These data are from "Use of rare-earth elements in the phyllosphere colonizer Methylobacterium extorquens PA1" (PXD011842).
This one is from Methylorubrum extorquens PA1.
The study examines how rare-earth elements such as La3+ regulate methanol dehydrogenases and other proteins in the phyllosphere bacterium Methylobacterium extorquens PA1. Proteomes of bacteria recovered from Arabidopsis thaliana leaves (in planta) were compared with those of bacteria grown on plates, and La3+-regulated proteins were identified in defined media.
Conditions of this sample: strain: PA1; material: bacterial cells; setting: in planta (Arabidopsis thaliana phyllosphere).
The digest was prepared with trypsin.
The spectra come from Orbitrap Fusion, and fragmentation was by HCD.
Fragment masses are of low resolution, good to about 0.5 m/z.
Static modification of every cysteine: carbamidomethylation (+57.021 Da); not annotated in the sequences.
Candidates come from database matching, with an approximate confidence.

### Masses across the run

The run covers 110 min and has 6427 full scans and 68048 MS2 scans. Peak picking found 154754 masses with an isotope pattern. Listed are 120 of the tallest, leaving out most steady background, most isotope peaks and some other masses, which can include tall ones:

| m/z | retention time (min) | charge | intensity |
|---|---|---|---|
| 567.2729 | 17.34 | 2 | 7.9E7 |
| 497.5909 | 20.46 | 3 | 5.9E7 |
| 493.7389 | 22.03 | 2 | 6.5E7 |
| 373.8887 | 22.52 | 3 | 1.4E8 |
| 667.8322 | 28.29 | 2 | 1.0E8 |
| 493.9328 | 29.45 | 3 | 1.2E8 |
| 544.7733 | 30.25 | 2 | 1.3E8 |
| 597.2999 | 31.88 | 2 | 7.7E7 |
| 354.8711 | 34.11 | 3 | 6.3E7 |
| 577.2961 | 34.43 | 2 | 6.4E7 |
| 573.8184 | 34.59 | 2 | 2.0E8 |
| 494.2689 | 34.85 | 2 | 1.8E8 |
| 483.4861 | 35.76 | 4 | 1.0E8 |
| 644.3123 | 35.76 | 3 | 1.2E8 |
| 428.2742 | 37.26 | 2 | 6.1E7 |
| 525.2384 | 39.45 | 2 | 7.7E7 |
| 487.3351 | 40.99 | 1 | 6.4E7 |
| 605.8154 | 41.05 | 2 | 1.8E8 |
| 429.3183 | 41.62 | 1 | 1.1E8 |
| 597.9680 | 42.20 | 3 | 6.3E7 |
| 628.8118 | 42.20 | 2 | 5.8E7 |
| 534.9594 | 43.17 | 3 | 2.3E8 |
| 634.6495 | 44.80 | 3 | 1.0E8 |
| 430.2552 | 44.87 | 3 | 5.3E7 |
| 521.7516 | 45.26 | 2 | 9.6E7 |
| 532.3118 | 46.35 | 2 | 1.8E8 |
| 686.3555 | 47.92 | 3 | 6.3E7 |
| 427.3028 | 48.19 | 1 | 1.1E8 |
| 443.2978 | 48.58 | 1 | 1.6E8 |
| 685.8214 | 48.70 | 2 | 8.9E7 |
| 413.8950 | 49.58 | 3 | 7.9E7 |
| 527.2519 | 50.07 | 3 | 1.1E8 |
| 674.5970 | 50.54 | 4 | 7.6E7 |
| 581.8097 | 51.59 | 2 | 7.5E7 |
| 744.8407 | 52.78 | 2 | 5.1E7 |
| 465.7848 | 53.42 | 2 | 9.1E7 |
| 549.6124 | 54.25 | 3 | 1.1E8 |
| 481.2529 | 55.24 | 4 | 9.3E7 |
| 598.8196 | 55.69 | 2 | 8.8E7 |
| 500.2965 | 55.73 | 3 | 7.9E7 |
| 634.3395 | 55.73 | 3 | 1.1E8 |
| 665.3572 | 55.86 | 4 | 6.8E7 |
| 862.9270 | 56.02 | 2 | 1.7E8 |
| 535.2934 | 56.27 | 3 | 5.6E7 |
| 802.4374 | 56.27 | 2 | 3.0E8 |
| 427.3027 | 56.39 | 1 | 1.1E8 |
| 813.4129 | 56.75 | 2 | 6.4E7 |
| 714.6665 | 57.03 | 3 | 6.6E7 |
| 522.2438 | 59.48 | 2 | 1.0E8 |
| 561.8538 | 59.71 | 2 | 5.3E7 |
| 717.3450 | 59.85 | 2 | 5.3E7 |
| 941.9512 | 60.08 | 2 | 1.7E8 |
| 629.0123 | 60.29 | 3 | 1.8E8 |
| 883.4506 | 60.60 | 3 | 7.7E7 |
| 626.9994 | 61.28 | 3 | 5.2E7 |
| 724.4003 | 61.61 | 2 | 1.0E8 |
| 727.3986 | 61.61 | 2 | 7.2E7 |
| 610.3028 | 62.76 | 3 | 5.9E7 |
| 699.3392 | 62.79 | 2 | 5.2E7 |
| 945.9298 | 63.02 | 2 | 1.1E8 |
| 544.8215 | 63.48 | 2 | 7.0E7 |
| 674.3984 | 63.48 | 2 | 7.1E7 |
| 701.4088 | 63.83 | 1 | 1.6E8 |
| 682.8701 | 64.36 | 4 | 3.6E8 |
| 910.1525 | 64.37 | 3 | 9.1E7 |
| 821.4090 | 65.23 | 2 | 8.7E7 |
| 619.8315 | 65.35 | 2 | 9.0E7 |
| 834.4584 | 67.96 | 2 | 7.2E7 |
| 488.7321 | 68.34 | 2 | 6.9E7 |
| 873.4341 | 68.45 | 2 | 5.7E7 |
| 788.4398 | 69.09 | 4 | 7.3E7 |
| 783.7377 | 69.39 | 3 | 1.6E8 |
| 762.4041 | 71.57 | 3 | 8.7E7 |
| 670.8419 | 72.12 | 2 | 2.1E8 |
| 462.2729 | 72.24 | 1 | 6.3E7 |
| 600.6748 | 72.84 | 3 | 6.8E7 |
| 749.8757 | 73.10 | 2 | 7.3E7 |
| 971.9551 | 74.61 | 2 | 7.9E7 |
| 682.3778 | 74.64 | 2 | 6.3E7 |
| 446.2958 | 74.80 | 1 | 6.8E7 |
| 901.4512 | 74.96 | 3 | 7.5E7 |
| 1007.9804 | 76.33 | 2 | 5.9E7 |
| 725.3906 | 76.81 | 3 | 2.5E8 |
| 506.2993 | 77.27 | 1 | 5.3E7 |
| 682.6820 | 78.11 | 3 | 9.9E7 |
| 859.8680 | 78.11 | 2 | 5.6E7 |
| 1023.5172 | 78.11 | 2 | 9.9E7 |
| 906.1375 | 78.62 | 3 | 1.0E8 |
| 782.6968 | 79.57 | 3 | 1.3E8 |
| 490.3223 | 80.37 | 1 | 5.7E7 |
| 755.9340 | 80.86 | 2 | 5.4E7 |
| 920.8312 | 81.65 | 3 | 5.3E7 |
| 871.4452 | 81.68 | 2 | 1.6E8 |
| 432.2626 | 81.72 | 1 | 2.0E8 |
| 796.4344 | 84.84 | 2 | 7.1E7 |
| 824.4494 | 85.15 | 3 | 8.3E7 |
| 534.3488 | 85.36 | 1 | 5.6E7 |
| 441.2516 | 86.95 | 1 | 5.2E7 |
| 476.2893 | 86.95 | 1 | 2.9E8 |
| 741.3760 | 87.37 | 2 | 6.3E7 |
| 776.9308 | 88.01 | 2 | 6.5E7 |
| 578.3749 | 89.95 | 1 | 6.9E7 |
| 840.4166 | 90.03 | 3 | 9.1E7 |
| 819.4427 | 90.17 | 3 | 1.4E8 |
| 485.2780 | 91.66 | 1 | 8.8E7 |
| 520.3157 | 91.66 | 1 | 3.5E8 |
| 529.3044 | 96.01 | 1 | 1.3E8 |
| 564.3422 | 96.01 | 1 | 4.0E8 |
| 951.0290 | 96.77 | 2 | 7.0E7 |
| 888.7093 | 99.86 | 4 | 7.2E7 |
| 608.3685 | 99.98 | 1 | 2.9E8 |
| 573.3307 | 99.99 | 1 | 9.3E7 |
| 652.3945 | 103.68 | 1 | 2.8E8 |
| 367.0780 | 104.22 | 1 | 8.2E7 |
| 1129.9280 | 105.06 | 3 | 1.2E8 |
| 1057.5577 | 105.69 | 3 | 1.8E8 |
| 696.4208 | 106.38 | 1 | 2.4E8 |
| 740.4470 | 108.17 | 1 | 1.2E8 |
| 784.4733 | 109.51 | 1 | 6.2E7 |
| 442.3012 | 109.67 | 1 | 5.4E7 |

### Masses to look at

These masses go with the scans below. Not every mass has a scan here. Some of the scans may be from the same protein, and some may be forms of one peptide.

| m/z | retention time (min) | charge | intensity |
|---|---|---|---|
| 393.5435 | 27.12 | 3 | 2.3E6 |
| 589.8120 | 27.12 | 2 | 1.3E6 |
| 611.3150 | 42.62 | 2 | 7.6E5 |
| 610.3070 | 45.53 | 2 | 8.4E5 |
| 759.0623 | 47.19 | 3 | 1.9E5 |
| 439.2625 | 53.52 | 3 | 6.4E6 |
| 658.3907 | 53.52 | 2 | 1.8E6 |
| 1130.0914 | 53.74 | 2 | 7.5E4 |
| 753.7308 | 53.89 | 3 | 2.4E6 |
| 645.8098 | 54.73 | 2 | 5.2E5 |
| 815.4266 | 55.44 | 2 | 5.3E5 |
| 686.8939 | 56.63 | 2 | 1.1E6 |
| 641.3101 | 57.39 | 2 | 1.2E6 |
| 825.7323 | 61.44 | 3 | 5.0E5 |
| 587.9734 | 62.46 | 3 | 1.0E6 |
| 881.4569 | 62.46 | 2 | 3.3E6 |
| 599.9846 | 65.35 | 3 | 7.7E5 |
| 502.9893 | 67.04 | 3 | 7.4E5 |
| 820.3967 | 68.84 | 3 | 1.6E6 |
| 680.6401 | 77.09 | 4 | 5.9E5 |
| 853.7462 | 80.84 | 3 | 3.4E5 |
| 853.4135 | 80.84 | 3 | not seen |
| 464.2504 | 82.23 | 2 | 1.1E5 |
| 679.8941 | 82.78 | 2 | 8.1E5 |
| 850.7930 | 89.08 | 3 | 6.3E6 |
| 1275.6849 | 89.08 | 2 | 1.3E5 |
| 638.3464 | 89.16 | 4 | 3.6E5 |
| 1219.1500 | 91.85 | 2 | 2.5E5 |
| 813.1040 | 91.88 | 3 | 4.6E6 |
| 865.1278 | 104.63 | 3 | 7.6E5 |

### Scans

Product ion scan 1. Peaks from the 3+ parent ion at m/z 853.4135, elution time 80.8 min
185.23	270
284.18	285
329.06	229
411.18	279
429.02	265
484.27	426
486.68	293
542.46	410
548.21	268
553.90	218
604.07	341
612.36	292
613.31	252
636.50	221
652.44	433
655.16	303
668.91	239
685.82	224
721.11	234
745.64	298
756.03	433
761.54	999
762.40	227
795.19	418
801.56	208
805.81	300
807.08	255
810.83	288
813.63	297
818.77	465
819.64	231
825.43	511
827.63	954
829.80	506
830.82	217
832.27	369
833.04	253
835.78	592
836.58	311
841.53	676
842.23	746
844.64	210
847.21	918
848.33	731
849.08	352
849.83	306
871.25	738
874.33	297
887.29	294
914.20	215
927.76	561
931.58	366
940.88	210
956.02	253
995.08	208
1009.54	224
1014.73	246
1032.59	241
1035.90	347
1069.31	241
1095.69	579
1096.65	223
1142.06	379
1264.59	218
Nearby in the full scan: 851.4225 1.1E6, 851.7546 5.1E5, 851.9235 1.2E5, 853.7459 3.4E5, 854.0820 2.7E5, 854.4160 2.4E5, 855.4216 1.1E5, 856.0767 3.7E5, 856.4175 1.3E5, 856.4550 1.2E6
Match: EFPDSEISPWFKPNGTIEPPDR, 90%
Matched peaks:
y20+++: 761.54
y7+ or y14++: 827.63
y15++: 871.25
y10+: 1095.69
y16++: 927.76
y4+: 484.27
y18++: 1035.90
y11++: 612.36
y21+++: 810.83
y12++: 685.82
y10+ M+1: 1096.65

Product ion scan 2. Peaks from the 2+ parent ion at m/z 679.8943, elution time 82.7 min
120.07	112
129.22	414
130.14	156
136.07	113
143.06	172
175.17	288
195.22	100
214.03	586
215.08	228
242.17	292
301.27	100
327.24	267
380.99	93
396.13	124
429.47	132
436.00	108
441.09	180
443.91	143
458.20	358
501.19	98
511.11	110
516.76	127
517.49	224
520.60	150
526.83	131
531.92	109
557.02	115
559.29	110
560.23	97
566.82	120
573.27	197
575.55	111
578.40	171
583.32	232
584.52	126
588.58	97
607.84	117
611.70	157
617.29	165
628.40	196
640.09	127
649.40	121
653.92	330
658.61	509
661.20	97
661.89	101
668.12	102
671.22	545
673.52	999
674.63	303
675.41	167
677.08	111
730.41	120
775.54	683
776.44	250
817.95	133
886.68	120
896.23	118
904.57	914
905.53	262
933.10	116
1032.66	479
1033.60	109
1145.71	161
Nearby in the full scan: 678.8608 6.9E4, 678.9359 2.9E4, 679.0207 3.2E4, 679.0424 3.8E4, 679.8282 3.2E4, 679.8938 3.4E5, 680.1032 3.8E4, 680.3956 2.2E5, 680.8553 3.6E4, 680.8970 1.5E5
Match: (carb)-AVLKEFGLPVSR, 80%
Matched peaks:
y8+: 904.57
y7+: 775.54
b2+: 214.03
precursor-H2O++: 671.22
y9+: 1032.66
y4+: 458.20
y1+: 175.17
b3+: 327.24
y8+ M+1: 905.53
y7+ M+1: 776.44
y6+: 628.40
y10+: 1145.71
immonium F: 120.07
y9+ M+1: 1033.60

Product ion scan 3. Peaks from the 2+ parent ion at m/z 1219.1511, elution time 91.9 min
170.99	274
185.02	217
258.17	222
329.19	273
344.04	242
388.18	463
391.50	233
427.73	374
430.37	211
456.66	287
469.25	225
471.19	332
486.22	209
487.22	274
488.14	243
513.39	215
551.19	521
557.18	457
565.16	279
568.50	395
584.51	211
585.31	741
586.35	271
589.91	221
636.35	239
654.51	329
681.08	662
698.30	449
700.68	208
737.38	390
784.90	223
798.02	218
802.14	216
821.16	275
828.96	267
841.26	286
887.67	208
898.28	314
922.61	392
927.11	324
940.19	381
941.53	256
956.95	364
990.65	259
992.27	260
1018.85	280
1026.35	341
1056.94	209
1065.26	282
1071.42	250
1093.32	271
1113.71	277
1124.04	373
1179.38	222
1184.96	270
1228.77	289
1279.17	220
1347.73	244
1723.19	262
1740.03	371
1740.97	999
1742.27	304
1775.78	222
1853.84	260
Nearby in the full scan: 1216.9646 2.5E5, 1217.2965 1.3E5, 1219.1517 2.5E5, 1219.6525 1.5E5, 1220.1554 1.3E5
Match: NSGLNVIPADDLDDAAQKIVAAVK, 90%
Matched peaks:
b6+: 585.31
y4+: 388.18
a6+: 557.18
b7+: 698.30
y17+: 1740.03
y18++: 927.11
y12+: 1228.77
y11+: 1113.71
y5+: 487.22
b6+ M+1: 586.35
a4+: 344.04
b5-NH3+ or y5-H2O+: 469.25
b2-NH3+: 185.02
b5+: 486.22

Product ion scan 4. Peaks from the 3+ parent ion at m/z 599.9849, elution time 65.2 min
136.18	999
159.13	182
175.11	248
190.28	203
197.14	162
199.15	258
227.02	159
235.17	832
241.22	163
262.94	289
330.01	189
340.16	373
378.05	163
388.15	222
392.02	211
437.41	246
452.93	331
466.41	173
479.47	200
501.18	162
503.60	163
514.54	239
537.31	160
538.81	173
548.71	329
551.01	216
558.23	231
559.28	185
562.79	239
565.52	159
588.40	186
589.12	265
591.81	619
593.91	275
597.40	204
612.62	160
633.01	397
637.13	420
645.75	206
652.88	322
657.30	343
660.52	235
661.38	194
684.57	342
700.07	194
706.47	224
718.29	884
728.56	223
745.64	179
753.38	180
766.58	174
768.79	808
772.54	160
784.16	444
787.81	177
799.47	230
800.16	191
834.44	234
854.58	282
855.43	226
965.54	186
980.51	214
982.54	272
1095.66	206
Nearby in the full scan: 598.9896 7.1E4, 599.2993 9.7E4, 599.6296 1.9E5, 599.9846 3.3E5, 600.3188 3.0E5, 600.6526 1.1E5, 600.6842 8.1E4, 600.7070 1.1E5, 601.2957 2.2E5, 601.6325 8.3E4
Match: YVTPELLQAVAEEHAK, 90%
Matched peaks:
immonium Y: 136.18
y13++: 718.29
a2+: 235.17
y14++: 768.79
y6+: 684.57
y10++: 548.71
y8+: 854.58
y9+: 982.54
b10++: 558.23
y10+: 1095.66
y4-H2O+: 466.41

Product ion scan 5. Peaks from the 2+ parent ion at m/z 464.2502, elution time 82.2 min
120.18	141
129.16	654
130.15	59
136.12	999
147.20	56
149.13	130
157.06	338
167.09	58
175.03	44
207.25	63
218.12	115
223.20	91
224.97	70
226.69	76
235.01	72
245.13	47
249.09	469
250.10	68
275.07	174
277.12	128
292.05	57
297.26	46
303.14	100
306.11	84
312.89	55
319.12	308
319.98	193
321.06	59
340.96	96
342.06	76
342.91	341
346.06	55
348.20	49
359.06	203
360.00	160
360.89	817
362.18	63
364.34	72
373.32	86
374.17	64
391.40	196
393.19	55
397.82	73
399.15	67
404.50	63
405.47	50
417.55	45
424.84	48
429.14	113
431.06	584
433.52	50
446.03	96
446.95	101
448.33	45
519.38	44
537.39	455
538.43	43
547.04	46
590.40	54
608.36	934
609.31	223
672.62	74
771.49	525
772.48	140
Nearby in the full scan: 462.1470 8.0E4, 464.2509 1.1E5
Match: (carb)-LYAAFTAK, 80%
Matched peaks:
immonium Y: 136.12
y6+: 608.36
a1+: 129.16
y7+: 771.49
y5+: 537.39
b1+: 157.06
y3+: 319.12
b3+: 391.40
immonium F: 120.18
y7+ M+1: 772.48
y2+: 218.12
b3-H2O+: 373.32
a2+: 292.05
y1+: 147.20
y6-H2O+: 590.40
y4-H2O+: 448.33
y5-H2O+: 519.38
y5+ M+1: 538.43

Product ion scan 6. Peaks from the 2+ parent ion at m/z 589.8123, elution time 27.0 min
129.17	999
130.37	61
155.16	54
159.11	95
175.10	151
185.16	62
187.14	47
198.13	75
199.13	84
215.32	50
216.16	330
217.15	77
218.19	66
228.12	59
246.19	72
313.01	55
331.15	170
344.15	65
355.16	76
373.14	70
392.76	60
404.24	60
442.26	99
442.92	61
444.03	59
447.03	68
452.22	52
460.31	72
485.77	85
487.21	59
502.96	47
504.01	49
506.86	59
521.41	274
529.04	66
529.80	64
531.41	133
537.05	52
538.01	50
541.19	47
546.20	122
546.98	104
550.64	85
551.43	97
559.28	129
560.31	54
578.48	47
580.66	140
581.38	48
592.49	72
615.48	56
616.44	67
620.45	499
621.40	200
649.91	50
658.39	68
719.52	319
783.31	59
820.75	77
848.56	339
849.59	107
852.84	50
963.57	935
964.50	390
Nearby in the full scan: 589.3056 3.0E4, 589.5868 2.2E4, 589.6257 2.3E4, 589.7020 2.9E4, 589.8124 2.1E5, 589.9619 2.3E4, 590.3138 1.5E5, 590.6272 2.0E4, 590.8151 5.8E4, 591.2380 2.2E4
Match: SKDEVVQFAR, 99%
Matched peaks:
y8+: 963.57
y5+: 620.45
y8+ M+1: 964.50
y7+: 848.56
b2+: 216.16
y6+: 719.52
y4+: 521.41
y5+ M+1: 621.40
b3+: 331.15
y1+: 175.10
precursor-H2O++: 580.66
b5+: 559.28
y7+ M+1: 849.59
b4-H2O+: 442.26
b2-NH3+: 199.13
b2-H2O+: 198.13
b4+: 460.31
y2+: 246.19
b6+: 658.39
y2-H2O+: 228.12
b5+ M+1: 560.31

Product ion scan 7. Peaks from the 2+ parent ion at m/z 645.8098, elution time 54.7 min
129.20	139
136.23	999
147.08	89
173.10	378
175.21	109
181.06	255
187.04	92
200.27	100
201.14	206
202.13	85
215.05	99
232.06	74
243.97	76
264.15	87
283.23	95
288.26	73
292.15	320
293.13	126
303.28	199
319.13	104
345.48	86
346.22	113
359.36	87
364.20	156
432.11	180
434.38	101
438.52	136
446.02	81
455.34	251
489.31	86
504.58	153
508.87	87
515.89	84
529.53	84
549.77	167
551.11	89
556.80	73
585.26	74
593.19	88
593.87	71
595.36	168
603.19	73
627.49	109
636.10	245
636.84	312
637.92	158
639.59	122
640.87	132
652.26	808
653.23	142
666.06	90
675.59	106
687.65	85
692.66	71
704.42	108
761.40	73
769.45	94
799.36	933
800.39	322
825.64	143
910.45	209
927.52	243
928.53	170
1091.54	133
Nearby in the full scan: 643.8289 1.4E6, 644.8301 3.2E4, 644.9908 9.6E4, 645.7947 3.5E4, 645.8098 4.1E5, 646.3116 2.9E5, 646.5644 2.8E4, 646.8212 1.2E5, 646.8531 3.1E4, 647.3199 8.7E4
Match: SLYQFGYEAGR, 99%
Matched peaks:
immonium Y: 136.23
y7+: 799.36
y6+: 652.26
a2+: 173.10
y7+ M+1: 800.39
precursor-H2O++: 636.84
y8+: 927.52
y8-NH3+: 910.45
b2+: 201.14
y3+: 303.28
y4+: 432.11
y8+ M+1: 928.53
y5+: 595.36
b3+: 364.20
y6+ M+1: 653.23
b3-H2O+: 346.22
y1+: 175.21
y2-NH3+: 215.05
y2+: 232.06

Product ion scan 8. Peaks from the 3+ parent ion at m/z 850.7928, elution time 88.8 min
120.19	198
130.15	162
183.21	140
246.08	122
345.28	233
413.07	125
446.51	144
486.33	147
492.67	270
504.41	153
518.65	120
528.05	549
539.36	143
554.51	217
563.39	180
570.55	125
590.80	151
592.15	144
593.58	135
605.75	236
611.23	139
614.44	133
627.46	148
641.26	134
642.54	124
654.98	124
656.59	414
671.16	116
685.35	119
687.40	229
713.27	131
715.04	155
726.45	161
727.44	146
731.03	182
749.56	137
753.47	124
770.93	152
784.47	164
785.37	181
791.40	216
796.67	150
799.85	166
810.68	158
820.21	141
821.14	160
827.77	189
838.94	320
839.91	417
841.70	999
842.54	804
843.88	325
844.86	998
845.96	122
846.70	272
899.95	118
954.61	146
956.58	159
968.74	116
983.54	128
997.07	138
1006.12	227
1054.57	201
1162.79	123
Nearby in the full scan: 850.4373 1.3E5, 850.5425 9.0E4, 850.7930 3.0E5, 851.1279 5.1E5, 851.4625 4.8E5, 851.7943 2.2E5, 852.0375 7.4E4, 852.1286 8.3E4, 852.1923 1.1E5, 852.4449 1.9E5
Match: GVPIFKPEEAAAAADELGGPVWVVK, 90%
Matched peaks:
y8+: 841.70
precursor-H2O+++: 844.86
b17-H2O++: 846.70
b12++: 605.75
y3+: 345.28
immonium F: 120.19
y7+: 784.47
y1-NH3+: 130.15
y9+: 954.61
a6+: 614.44
b11++: 570.55
b6+: 642.54
y2+: 246.08
y13++: 671.16

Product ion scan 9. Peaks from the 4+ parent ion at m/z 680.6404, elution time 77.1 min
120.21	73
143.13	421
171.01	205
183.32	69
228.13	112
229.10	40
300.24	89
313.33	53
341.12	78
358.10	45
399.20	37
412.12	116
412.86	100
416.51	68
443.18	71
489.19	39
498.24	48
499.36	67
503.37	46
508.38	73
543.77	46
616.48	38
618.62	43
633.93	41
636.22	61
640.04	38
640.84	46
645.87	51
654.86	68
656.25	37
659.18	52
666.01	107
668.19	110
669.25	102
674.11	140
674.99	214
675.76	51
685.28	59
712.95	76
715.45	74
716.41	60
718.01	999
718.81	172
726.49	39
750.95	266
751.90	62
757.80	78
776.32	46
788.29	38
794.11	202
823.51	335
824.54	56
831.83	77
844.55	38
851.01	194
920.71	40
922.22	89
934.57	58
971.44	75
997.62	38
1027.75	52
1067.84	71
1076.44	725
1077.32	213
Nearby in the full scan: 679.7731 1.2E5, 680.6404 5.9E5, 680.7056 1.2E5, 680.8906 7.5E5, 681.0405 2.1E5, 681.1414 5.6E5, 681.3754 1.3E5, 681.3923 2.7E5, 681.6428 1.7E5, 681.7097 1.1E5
Match: AVGLEVPLVVRLEGTNVEEGKEIIR, 90%
Matched peaks:
y19+++: 718.01
y19++: 1076.44
a2+: 143.13
y20+++: 750.95
b2+: 171.01
y14++: 794.11
b3+: 228.13
b4+: 341.12
y6+: 715.45
y18++: 1027.75

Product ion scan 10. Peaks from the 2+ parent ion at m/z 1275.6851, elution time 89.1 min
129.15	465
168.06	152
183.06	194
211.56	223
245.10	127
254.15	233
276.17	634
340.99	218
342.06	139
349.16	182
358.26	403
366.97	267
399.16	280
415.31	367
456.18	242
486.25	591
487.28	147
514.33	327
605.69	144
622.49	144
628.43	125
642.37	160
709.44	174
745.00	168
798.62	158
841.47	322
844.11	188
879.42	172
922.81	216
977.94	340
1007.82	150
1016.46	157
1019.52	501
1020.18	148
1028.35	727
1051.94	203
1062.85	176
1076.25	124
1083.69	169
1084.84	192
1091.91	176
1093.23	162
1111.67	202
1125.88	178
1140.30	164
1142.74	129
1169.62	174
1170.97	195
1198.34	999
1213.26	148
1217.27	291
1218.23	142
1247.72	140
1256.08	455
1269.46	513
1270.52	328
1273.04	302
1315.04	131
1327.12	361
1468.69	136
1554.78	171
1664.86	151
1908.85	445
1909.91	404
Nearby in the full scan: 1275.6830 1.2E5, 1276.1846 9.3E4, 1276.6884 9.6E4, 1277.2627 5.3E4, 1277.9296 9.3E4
Same neutral mass as scan 8, at another charge and at about the same time. Recurring here: that scan's b6+, b12++ and y8+.
Match: GVPIFKPEEAAAAADELGGPVWVVK, 90%
Matched peaks:
y11+: 1198.34
a5+: 486.25
y12+: 1269.46
y20++: 1019.52
a2+ or y1-H2O+: 129.15
y19+: 1908.85
y19+ M+1: 1909.91
y12+ M+1: 1270.52
b5+: 514.33
y8+: 841.47
b4+: 366.97
b3+: 254.15
a11+: 1111.67
b4-H2O+: 349.16
y6-H2O+: 709.44
y10+ or y21-H2O++: 1083.69
b6+: 642.37
b12++: 605.69

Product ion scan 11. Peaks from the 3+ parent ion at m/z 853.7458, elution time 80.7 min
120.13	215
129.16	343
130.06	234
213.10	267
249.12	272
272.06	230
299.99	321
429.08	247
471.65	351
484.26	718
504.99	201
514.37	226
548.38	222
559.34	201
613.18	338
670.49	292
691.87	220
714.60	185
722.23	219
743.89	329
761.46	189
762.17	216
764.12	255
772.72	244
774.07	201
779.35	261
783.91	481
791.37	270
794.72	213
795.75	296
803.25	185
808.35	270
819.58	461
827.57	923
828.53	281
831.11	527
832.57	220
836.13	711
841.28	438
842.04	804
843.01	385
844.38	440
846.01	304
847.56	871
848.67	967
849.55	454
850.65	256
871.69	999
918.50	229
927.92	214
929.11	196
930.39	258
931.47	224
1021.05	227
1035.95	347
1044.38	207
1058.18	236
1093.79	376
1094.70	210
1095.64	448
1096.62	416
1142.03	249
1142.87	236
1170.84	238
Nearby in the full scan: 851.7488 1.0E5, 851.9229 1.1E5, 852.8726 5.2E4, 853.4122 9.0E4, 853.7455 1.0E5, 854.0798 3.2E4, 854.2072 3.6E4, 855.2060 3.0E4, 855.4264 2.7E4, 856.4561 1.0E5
Against scan 1, the neutral mass is about 1.00 Da heavier. The peaks in common include scan 1's y4+, y15++, y16++ and y18++.
Match: EFPDSEISPWFKPN(deam)GTIEPPDR, 50%; alternatively EFPDSEISPWFKPNGTIEPPDR with an M+1 precursor, 10%
A deamidated peptide is hard to tell from a heavier isotope of the unmodified one.
Matched peaks under the best match:
y15++: 871.69
y7+: 827.57
y4+: 484.26
y19++: 1093.79
y18++: 1035.95
y5+ or y11++: 613.18
y7+ M+1: 828.53
a2+: 249.12
y13++: 779.35
y20++: 1142.03
immonium F: 120.13
y16++: 927.92

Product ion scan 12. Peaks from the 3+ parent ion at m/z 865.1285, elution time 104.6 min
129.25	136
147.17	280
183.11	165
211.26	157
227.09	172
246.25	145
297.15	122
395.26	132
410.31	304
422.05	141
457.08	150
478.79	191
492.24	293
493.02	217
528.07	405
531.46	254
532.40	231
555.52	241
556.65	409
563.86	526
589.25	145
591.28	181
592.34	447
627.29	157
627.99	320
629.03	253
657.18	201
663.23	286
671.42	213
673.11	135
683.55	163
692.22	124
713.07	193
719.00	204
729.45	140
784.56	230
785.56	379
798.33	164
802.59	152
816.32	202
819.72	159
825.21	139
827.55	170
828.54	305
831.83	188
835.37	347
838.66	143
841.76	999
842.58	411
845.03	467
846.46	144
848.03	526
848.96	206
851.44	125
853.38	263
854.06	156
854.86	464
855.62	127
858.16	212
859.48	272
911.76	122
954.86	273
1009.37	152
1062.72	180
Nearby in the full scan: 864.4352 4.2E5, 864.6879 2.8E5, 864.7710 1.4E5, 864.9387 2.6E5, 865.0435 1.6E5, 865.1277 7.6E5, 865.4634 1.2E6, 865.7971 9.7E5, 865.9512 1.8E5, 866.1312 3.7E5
Match: (carb)-GVPIFKPEEAAAAADELGGPVWVVK, 80%
Matched peaks:
y8+ or y17++: 841.76
b10++: 556.65
b4+: 410.31
b13++: 663.23
y1+: 147.17
precursor-H2O+++: 859.48
y4+: 531.46
y7+: 784.56
y2+: 246.25

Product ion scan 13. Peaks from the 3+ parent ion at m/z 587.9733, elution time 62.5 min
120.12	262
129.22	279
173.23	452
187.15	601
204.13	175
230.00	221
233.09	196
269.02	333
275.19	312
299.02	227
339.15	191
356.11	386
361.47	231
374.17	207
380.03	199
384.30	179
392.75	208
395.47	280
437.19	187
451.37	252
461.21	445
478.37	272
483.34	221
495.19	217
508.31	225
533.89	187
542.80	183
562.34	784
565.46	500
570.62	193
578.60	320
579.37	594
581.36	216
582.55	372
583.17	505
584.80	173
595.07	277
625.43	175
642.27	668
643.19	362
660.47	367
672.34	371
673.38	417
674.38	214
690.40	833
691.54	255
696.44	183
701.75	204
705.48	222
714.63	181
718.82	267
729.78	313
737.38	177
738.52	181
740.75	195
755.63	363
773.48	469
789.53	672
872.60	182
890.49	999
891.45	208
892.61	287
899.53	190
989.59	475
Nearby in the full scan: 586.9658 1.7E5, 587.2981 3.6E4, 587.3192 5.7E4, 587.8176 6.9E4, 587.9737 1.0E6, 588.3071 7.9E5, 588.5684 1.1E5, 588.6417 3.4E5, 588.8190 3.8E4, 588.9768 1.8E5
Match: EMLGQTLVTVQTGEAGK, 99%
Matched peaks:
y9+: 890.49
y7+: 690.40
y6+: 562.34
y8+: 789.53
y10+: 989.59
b7+: 773.48
y5+: 461.21
b6+: 660.47
y3+: 275.19
y8++: 395.47
b9-H2O++: 478.37
y7+ M+1: 691.54
y10++: 495.19
y9+ M+1: 891.45
b3+: 374.17
a2+: 233.09
b8+: 872.60
y2+: 204.13

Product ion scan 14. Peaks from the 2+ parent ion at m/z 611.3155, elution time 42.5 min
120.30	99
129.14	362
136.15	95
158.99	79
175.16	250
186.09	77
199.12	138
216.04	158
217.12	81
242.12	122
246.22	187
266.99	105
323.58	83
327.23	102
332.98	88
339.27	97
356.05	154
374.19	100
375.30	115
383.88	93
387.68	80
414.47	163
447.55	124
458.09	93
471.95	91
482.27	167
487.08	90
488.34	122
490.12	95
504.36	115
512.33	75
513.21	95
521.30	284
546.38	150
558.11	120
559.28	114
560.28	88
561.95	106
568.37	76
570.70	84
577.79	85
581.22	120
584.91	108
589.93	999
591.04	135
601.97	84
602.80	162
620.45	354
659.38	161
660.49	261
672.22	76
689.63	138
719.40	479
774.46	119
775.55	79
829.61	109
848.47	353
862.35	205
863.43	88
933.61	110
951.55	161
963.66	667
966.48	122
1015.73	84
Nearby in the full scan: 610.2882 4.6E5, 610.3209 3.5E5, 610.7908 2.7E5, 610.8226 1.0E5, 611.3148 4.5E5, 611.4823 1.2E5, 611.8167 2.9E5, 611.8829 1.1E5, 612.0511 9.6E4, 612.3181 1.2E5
Compared with scan 6, the neutral mass is about 43.01 Da heavier. Shared peaks include that scan's y1+, y2+, y4+, y5+, y6+, y7+ and y8+. Moved by the same mass: scan 6's b3+ to 374.19.
Match: (carb)-SKDEVVQFAR, 80%
Matched peaks:
y8+: 963.66
y6+: 719.40
y5+: 620.45
y7+: 848.47
y4+: 521.30
y1+: 175.16
y2+: 246.22
y8++: 482.27
y9++: 546.38
b2-NH3+: 242.12
y3-H2O+: 375.30
b3+: 374.19

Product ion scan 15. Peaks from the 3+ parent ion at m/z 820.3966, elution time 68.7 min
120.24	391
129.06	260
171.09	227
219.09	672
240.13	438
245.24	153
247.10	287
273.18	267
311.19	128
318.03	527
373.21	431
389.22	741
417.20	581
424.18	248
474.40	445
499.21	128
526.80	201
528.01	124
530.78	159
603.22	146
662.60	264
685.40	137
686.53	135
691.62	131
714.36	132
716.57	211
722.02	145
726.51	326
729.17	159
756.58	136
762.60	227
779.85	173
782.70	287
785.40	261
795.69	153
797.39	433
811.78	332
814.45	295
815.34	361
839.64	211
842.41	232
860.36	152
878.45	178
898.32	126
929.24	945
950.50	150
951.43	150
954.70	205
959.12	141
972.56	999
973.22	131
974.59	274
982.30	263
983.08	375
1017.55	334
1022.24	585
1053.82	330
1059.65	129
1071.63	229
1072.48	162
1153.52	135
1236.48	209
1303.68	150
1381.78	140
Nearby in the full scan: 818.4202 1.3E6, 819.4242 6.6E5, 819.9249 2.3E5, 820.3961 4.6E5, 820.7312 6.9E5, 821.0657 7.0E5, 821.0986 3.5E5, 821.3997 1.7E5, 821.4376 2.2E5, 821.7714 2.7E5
Match: VAFVVSTEGGMDIEQVAHDTPEK, 99%
Matched peaks:
y18++: 972.56
y17++: 929.24
y19++: 1022.24
b4+: 417.20
b3+: 318.03
y4+: 474.40
y7+: 797.39
y3+: 373.21
immonium F: 120.24
b8-H2O+: 815.34
y6+: 726.51
b15++: 782.70
y14++: 785.40
y1-H2O+: 129.06
y20++: 1071.63
b2+: 171.09
y16++ or y8-H2O+: 878.45
b11-H2O++: 530.78
b6+: 603.22
y12+: 1381.78
y10+: 1153.52
y12++: 691.62

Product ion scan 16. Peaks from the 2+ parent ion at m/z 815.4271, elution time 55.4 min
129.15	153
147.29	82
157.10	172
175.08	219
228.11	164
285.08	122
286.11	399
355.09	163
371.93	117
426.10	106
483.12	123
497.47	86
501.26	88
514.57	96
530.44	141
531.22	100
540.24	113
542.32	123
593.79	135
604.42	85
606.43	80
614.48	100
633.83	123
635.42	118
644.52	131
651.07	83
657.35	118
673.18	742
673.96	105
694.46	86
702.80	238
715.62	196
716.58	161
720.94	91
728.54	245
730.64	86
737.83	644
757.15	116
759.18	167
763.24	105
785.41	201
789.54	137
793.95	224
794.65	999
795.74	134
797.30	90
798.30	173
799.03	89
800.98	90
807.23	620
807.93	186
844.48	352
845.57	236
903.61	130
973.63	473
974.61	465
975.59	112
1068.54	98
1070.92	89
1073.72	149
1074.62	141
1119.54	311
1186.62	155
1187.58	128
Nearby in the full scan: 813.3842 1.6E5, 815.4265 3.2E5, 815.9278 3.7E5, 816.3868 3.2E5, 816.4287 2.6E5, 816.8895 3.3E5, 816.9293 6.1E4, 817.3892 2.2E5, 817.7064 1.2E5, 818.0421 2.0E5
Match: (carb)-LEGTNVEEGKEIIR, 80%
Matched peaks:
y12++: 673.18
y13++: 737.83
precursor-NH3++: 807.23
y8+: 973.63
b2+: 286.11
y7+: 844.48
b13++ or y13-H2O++: 728.54
y7+ M+1: 845.57
y1+: 175.08
b1+: 157.10
y10+: 1186.62
a1+: 129.15
y4+: 530.44
y10++: 593.79
y11++: 644.52
y10+ M+1: 1187.58
b6+: 657.35
b5-H2O+: 540.24
b4-H2O+: 426.10
b11-H2O++: 606.43

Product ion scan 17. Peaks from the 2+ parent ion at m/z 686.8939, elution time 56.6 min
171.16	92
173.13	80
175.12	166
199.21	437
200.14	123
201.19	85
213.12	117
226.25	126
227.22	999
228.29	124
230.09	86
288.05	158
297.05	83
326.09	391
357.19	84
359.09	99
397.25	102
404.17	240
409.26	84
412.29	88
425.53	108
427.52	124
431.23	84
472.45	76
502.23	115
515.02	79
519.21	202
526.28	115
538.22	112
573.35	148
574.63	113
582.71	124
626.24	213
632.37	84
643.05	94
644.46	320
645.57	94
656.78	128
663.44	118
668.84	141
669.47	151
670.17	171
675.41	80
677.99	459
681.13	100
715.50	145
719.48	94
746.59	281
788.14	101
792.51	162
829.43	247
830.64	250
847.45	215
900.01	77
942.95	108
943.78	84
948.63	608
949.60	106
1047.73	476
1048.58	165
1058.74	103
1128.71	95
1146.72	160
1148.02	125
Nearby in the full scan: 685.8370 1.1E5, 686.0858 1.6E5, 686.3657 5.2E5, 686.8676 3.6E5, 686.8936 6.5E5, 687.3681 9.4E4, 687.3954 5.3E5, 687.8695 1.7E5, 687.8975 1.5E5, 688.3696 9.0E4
Match: LLVVTTNLDTQR, 99%
Matched peaks:
b2+: 227.22
y8+: 948.63
y9+: 1047.73
precursor-H2O++: 677.99
a2+: 199.21
b3+: 326.09
y6+: 746.59
y7-H2O+: 829.43
y3+: 404.17
y7+: 847.45
y4+: 519.21
y1+: 175.12
y9+ M+1: 1048.58
y10+: 1146.72
b5+: 526.28
y4-NH3+: 502.23
b4+: 425.53
y8+ M+1: 949.60
a4+: 397.25
y5+: 632.37

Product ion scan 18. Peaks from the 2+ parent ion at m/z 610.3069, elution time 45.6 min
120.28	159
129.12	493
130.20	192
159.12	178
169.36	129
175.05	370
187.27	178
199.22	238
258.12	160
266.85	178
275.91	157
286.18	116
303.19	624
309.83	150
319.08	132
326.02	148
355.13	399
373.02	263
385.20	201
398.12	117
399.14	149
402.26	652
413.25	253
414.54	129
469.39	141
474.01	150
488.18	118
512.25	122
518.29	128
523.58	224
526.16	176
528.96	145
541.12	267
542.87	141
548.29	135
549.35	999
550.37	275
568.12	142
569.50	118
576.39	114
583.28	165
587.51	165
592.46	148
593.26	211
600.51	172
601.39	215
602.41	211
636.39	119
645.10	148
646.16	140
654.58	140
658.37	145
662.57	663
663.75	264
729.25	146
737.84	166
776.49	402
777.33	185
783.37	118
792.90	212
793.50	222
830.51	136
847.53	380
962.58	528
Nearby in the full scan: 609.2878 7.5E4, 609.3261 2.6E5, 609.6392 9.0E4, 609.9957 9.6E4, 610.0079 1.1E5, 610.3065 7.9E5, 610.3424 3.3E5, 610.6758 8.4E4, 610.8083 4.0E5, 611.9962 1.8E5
Match: AGEDANLFVQR, 99%
Matched peaks:
y4+: 549.35
y5+: 662.57
y3+: 402.26
y2+: 303.19
y8+: 962.58
b2+: 129.12
y6+: 776.49
b4-H2O+: 355.13
y7+: 847.53
y1+: 175.05
y4+ M+1: 550.37
y5+ M+1: 663.75
precursor-H2O++: 601.39
y6+ M+1: 777.33
b3+: 258.12
y7-NH3+: 830.51
y2-NH3+: 286.18

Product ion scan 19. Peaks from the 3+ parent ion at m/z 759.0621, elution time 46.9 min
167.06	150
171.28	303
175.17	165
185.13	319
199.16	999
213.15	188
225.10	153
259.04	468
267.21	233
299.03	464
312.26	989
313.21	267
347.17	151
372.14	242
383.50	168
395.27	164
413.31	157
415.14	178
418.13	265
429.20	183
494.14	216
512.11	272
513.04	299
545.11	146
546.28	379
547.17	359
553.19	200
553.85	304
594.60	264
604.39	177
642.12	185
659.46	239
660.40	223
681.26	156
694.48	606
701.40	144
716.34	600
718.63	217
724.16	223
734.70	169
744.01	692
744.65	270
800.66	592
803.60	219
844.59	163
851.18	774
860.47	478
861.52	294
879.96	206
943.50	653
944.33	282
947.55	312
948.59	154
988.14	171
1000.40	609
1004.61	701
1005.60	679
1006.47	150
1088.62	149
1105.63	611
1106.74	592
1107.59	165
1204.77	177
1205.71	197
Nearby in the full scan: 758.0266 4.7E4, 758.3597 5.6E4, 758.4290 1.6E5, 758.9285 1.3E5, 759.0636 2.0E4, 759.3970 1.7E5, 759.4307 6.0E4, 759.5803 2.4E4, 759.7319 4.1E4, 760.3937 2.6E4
Match: EM(ox)LGQTLVTVQTGEAGKQVNR, 99%
Matched peaks:
y16++: 851.18
y14++: 744.01
y18++: 943.50
y19++: 1000.40
y13++: 694.48
y20+++: 716.34
y15++: 800.66
b2-H2O+ or y4++: 259.04
y11++: 594.60
b3-H2O+: 372.14
b12++: 659.46
b4-H2O+: 429.20
y1+: 175.17
b10+: 1088.62
b10++: 545.11
y6+: 701.40

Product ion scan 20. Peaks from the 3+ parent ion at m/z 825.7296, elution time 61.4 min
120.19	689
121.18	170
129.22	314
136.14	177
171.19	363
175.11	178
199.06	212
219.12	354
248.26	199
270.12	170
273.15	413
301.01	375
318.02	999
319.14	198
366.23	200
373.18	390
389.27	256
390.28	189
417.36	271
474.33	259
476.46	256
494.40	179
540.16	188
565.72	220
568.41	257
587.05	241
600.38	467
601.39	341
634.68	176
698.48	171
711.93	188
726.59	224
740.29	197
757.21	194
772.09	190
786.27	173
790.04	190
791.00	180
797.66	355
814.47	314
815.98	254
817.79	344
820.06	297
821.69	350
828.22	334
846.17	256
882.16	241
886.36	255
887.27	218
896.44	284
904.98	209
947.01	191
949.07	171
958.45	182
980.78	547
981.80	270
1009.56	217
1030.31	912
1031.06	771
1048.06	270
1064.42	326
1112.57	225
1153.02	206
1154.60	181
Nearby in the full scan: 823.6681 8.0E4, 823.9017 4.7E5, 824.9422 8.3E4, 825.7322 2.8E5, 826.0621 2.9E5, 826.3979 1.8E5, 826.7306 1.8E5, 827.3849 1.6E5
Relative to scan 15, this peptide measures about 16.00 Da heavier. The peaks in common include scan 15's b2+, b3+, b4+, y3+, y4+ and y7+. Moved by the same mass, divided by the ion's charge: that scan's y18++ to 980.78, y19++ to 1030.31.
Match: VAFVVSTEGGM(ox)DIEQVAHDTPEK, 99%
Matched peaks:
b3+: 318.02
y19++: 1030.31
immonium F: 120.19
y18++: 980.78
y3+: 373.18
b2+: 171.19
y7+: 797.66
y15++: 821.69
y1-H2O+: 129.22
precursor-H2O+++: 820.06
y8+: 896.44
b4+: 417.36
y4+: 474.33
a4+: 389.27
y16++: 886.36
b14++ or y6+: 726.59
y21++: 1153.02

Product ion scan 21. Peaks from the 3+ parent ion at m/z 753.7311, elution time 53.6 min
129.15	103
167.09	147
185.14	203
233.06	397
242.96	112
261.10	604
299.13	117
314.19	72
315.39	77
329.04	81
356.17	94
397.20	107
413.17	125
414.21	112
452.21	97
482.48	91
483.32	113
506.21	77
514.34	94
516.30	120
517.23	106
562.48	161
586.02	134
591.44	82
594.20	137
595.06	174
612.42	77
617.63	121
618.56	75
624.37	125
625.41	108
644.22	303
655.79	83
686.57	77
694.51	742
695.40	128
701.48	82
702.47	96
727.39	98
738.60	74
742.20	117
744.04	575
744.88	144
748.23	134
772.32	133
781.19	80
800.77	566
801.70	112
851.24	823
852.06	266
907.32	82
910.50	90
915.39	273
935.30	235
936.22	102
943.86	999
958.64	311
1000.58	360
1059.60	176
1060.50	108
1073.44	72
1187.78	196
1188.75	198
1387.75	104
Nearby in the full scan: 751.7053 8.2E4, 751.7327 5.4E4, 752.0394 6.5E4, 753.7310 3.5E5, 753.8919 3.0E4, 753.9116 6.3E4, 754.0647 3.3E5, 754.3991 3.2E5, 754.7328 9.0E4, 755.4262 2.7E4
Against scan 19, this peptide measures about 15.99 Da lighter. Shared peaks include scan 19's y6+, y11++, y13++, y14++, y15++, y16++ and y18++.
Match: EMLGQTLVTVQTGEAGKQVNR, 99%
Matched peaks:
y18++: 943.86
y16++: 851.24
y13++: 694.51
b2+: 261.10
y14++: 744.04
y15++: 800.77
a2+: 233.06
y9+: 958.64
y5+ or y12++: 644.22
y17++: 915.39
y11+: 1187.78
y10+: 1059.60
y11++: 594.20
y7+: 772.32
b4-H2O+: 413.17
y4+: 516.30
y10+ M+1: 1060.50
y13+: 1387.75
b3-H2O+: 356.17
y6+: 701.48

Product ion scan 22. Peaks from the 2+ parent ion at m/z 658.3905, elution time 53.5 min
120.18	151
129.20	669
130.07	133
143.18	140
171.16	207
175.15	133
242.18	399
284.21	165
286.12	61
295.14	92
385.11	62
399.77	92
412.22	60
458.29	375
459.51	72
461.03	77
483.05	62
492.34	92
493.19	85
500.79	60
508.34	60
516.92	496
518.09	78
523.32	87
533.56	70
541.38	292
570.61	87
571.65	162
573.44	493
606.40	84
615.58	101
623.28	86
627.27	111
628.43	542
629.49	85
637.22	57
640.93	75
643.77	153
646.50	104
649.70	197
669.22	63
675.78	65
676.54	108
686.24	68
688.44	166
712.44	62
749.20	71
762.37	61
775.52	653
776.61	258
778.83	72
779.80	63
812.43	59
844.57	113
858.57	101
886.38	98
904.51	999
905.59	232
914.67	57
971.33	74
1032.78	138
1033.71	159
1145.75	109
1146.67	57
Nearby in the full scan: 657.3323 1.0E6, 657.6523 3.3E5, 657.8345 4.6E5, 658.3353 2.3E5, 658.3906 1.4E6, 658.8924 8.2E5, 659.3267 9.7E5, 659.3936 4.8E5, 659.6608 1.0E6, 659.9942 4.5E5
Match: AVLKEFGLPVSR, 99%
Matched peaks:
y8+: 904.51
y7+: 775.52
y6+: 628.43
y9++: 516.92
y10++: 573.44
y4+: 458.29
b5+: 541.38
y7+ M+1: 776.61
y8+ M+1: 905.59
b2+: 171.16
precursor-H2O++: 649.70
b6+: 688.44
b3+: 284.21
immonium F: 120.18
a2+: 143.18
y1+: 175.15
y10+: 1145.75
b8+: 858.57
b5-H2O+: 523.32
y6+ M+1: 629.49
b4+: 412.22
y10+ M+1: 1146.67

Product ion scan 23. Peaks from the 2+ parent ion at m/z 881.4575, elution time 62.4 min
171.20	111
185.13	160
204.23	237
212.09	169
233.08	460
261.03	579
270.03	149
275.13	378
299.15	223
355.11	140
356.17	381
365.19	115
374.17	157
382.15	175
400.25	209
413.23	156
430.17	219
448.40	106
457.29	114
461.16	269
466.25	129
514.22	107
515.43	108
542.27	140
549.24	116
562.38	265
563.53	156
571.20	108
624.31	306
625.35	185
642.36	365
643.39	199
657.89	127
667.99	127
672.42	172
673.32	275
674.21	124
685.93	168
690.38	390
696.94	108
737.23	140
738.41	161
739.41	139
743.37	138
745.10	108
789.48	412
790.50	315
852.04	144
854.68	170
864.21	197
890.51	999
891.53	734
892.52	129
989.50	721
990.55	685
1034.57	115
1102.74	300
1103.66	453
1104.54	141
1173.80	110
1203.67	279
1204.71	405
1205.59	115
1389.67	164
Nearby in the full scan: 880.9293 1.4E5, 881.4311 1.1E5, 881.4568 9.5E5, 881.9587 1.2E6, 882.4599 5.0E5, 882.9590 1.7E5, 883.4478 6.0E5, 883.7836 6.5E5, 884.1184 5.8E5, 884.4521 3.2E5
The same neutral mass as scan 13, at another charge and at about the same time. The peaks in common include scan 13's y2+, y3+, y5+, y6+, y7+, y8+, y9+ and y10+.
Match: EMLGQTLVTVQTGEAGK, 99%
Matched peaks:
y9+: 890.51
y9+ M+1: 891.53
y10+: 989.50
b2+: 261.03
a2+: 233.08
y8+: 789.48
y7+: 690.38
b3-H2O+: 356.17
y3+: 275.13
b6-H2O+: 642.36
y11+: 1102.74
y12+: 1203.67
y7-NH3+: 673.32
y5+: 461.16
y6+: 562.38
y2+: 204.23
y7-H2O+: 672.42
b3+: 374.17
b4-H2O+: 413.23
b5-NH3+: 542.27
y7-NH3+ M+1: 674.21

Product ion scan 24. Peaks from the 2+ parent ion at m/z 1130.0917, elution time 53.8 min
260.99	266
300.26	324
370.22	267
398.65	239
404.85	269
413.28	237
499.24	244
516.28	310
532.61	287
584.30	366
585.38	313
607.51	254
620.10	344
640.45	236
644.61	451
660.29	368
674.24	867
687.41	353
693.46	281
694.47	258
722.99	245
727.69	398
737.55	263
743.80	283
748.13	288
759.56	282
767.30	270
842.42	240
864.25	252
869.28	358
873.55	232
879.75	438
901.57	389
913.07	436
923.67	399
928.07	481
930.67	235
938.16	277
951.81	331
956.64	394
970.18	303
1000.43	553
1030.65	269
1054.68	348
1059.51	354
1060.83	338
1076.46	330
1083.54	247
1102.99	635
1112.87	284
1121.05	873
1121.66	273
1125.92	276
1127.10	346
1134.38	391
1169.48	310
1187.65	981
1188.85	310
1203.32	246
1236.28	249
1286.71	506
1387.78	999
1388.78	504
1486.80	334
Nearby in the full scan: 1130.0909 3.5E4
The same neutral mass as scan 21, at another charge and at about the same time. The peaks in common include scan 21's b2+, y4+, y10+, y11+, y13+ and y14++.
Match: EMLGQTLVTVQTGEAGKQVNR, 99%
Matched peaks:
y13+: 1387.78
y11+: 1187.65
precursor-H2O++: 1121.05
y19++: 1000.43
y12+: 1286.71
y13+ M+1: 1388.78
y8+: 901.57
b6+: 660.29
y10+: 1059.51
y14+: 1486.80
y11+ M+1: 1188.85
y4+: 516.28
y14++: 743.80
y3-H2O+: 370.22
b2+: 260.99
y4-NH3+: 499.24
b4-H2O+: 413.28

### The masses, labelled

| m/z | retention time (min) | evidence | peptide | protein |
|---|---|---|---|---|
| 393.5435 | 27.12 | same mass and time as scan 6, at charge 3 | SKDEVVQFAR | sucC |
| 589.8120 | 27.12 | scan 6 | SKDEVVQFAR | sucC |
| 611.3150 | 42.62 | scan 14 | (carb)-SKDEVVQFAR (uncertain) | sucC, if the peptide is right |
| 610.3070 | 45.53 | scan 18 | AGEDANLFVQR | Molybdopterin-binding protein (A0AAX3WAF9) |
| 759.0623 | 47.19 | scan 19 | EM(ox)LGQTLVTVQTGEAGKQVNR | sucC |
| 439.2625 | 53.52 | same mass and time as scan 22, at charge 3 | AVLKEFGLPVSR | sucC |
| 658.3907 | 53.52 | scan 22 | AVLKEFGLPVSR | sucC |
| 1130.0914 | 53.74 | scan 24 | EMLGQTLVTVQTGEAGKQVNR | sucC |
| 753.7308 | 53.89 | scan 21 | EMLGQTLVTVQTGEAGKQVNR | sucC |
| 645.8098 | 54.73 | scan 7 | SLYQFGYEAGR | Patatin-like phospholipase (A0A2N9AJL7) |
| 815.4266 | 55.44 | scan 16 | (carb)-LEGTNVEEGKEIIR (uncertain) | sucC, if the peptide is right |
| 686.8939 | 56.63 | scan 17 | LLVVTTNLDTQR | Patatin-like phospholipase (A0A2N9AJL7) |
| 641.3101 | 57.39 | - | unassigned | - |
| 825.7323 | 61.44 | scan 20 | VAFVVSTEGGM(ox)DIEQVAHDTPEK | sucC |
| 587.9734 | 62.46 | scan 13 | EMLGQTLVTVQTGEAGK | sucC |
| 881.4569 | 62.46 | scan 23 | EMLGQTLVTVQTGEAGK | sucC |
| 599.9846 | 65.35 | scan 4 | YVTPELLQAVAEEHAK | Patatin-like phospholipase (A0A2N9AJL7) |
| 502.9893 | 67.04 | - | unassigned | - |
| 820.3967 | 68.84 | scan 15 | VAFVVSTEGGMDIEQVAHDTPEK | sucC |
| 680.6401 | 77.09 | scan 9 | AVGLEVPLVVRLEGTNVEEGKEIIR | sucC |
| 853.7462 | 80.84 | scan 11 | EFPDSEISPWFKPN(deam)GTIEPPDR (uncertain) | Molybdopterin-binding protein (A0AAX3WAF9), if the peptide is right |
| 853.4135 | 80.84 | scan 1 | EFPDSEISPWFKPNGTIEPPDR | Molybdopterin-binding protein (A0AAX3WAF9) |
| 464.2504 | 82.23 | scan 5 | (carb)-LYAAFTAK (uncertain) | sucC, if the peptide is right |
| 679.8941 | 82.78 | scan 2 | (carb)-AVLKEFGLPVSR (uncertain) | sucC, if the peptide is right |
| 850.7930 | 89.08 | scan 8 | GVPIFKPEEAAAAADELGGPVWVVK | sucC |
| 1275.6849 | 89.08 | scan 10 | GVPIFKPEEAAAAADELGGPVWVVK | sucC |
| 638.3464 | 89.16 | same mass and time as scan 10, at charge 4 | GVPIFKPEEAAAAADELGGPVWVVK | sucC |
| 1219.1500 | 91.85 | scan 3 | NSGLNVIPADDLDDAAQKIVAAVK | sucC |
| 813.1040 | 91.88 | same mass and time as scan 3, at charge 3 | NSGLNVIPADDLDDAAQKIVAAVK | sucC |
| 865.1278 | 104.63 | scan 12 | (carb)-GVPIFKPEEAAAAADELGGPVWVVK (uncertain) | sucC, if the peptide is right |

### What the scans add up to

- Scans 1 and 18: 2 peptides of Molybdopterin-binding protein (KEC54_18225, A0AAX3WAF9, Methylorubrum extorquens). These scans cover residues 51-61 and 72-93 of its 315 residues. Scan 11 may belong here too.
- Scans 3, 6, 8, 9, 10, 13, 15, 19, 20, 21, 22, 23 and 24: 8 peptides of Succinate--CoA ligase [ADP-forming] subunit beta (sucC, A0A1S1P7B2, Methylorubrum extorquens). These scans cover residues 10-46, 75-105, 131-153 and 348-396 of its 398 residues. Scans 2, 5, 12, 14 and 16 may belong here too.
- Scans 4, 7 and 17: 3 peptides of Patatin-like phospholipase (TK0001_0911, A0A2N9AJL7, Methylorubrum extorquens). These scans cover residues 171-186, 190-201 and 363-373 of its 399 residues.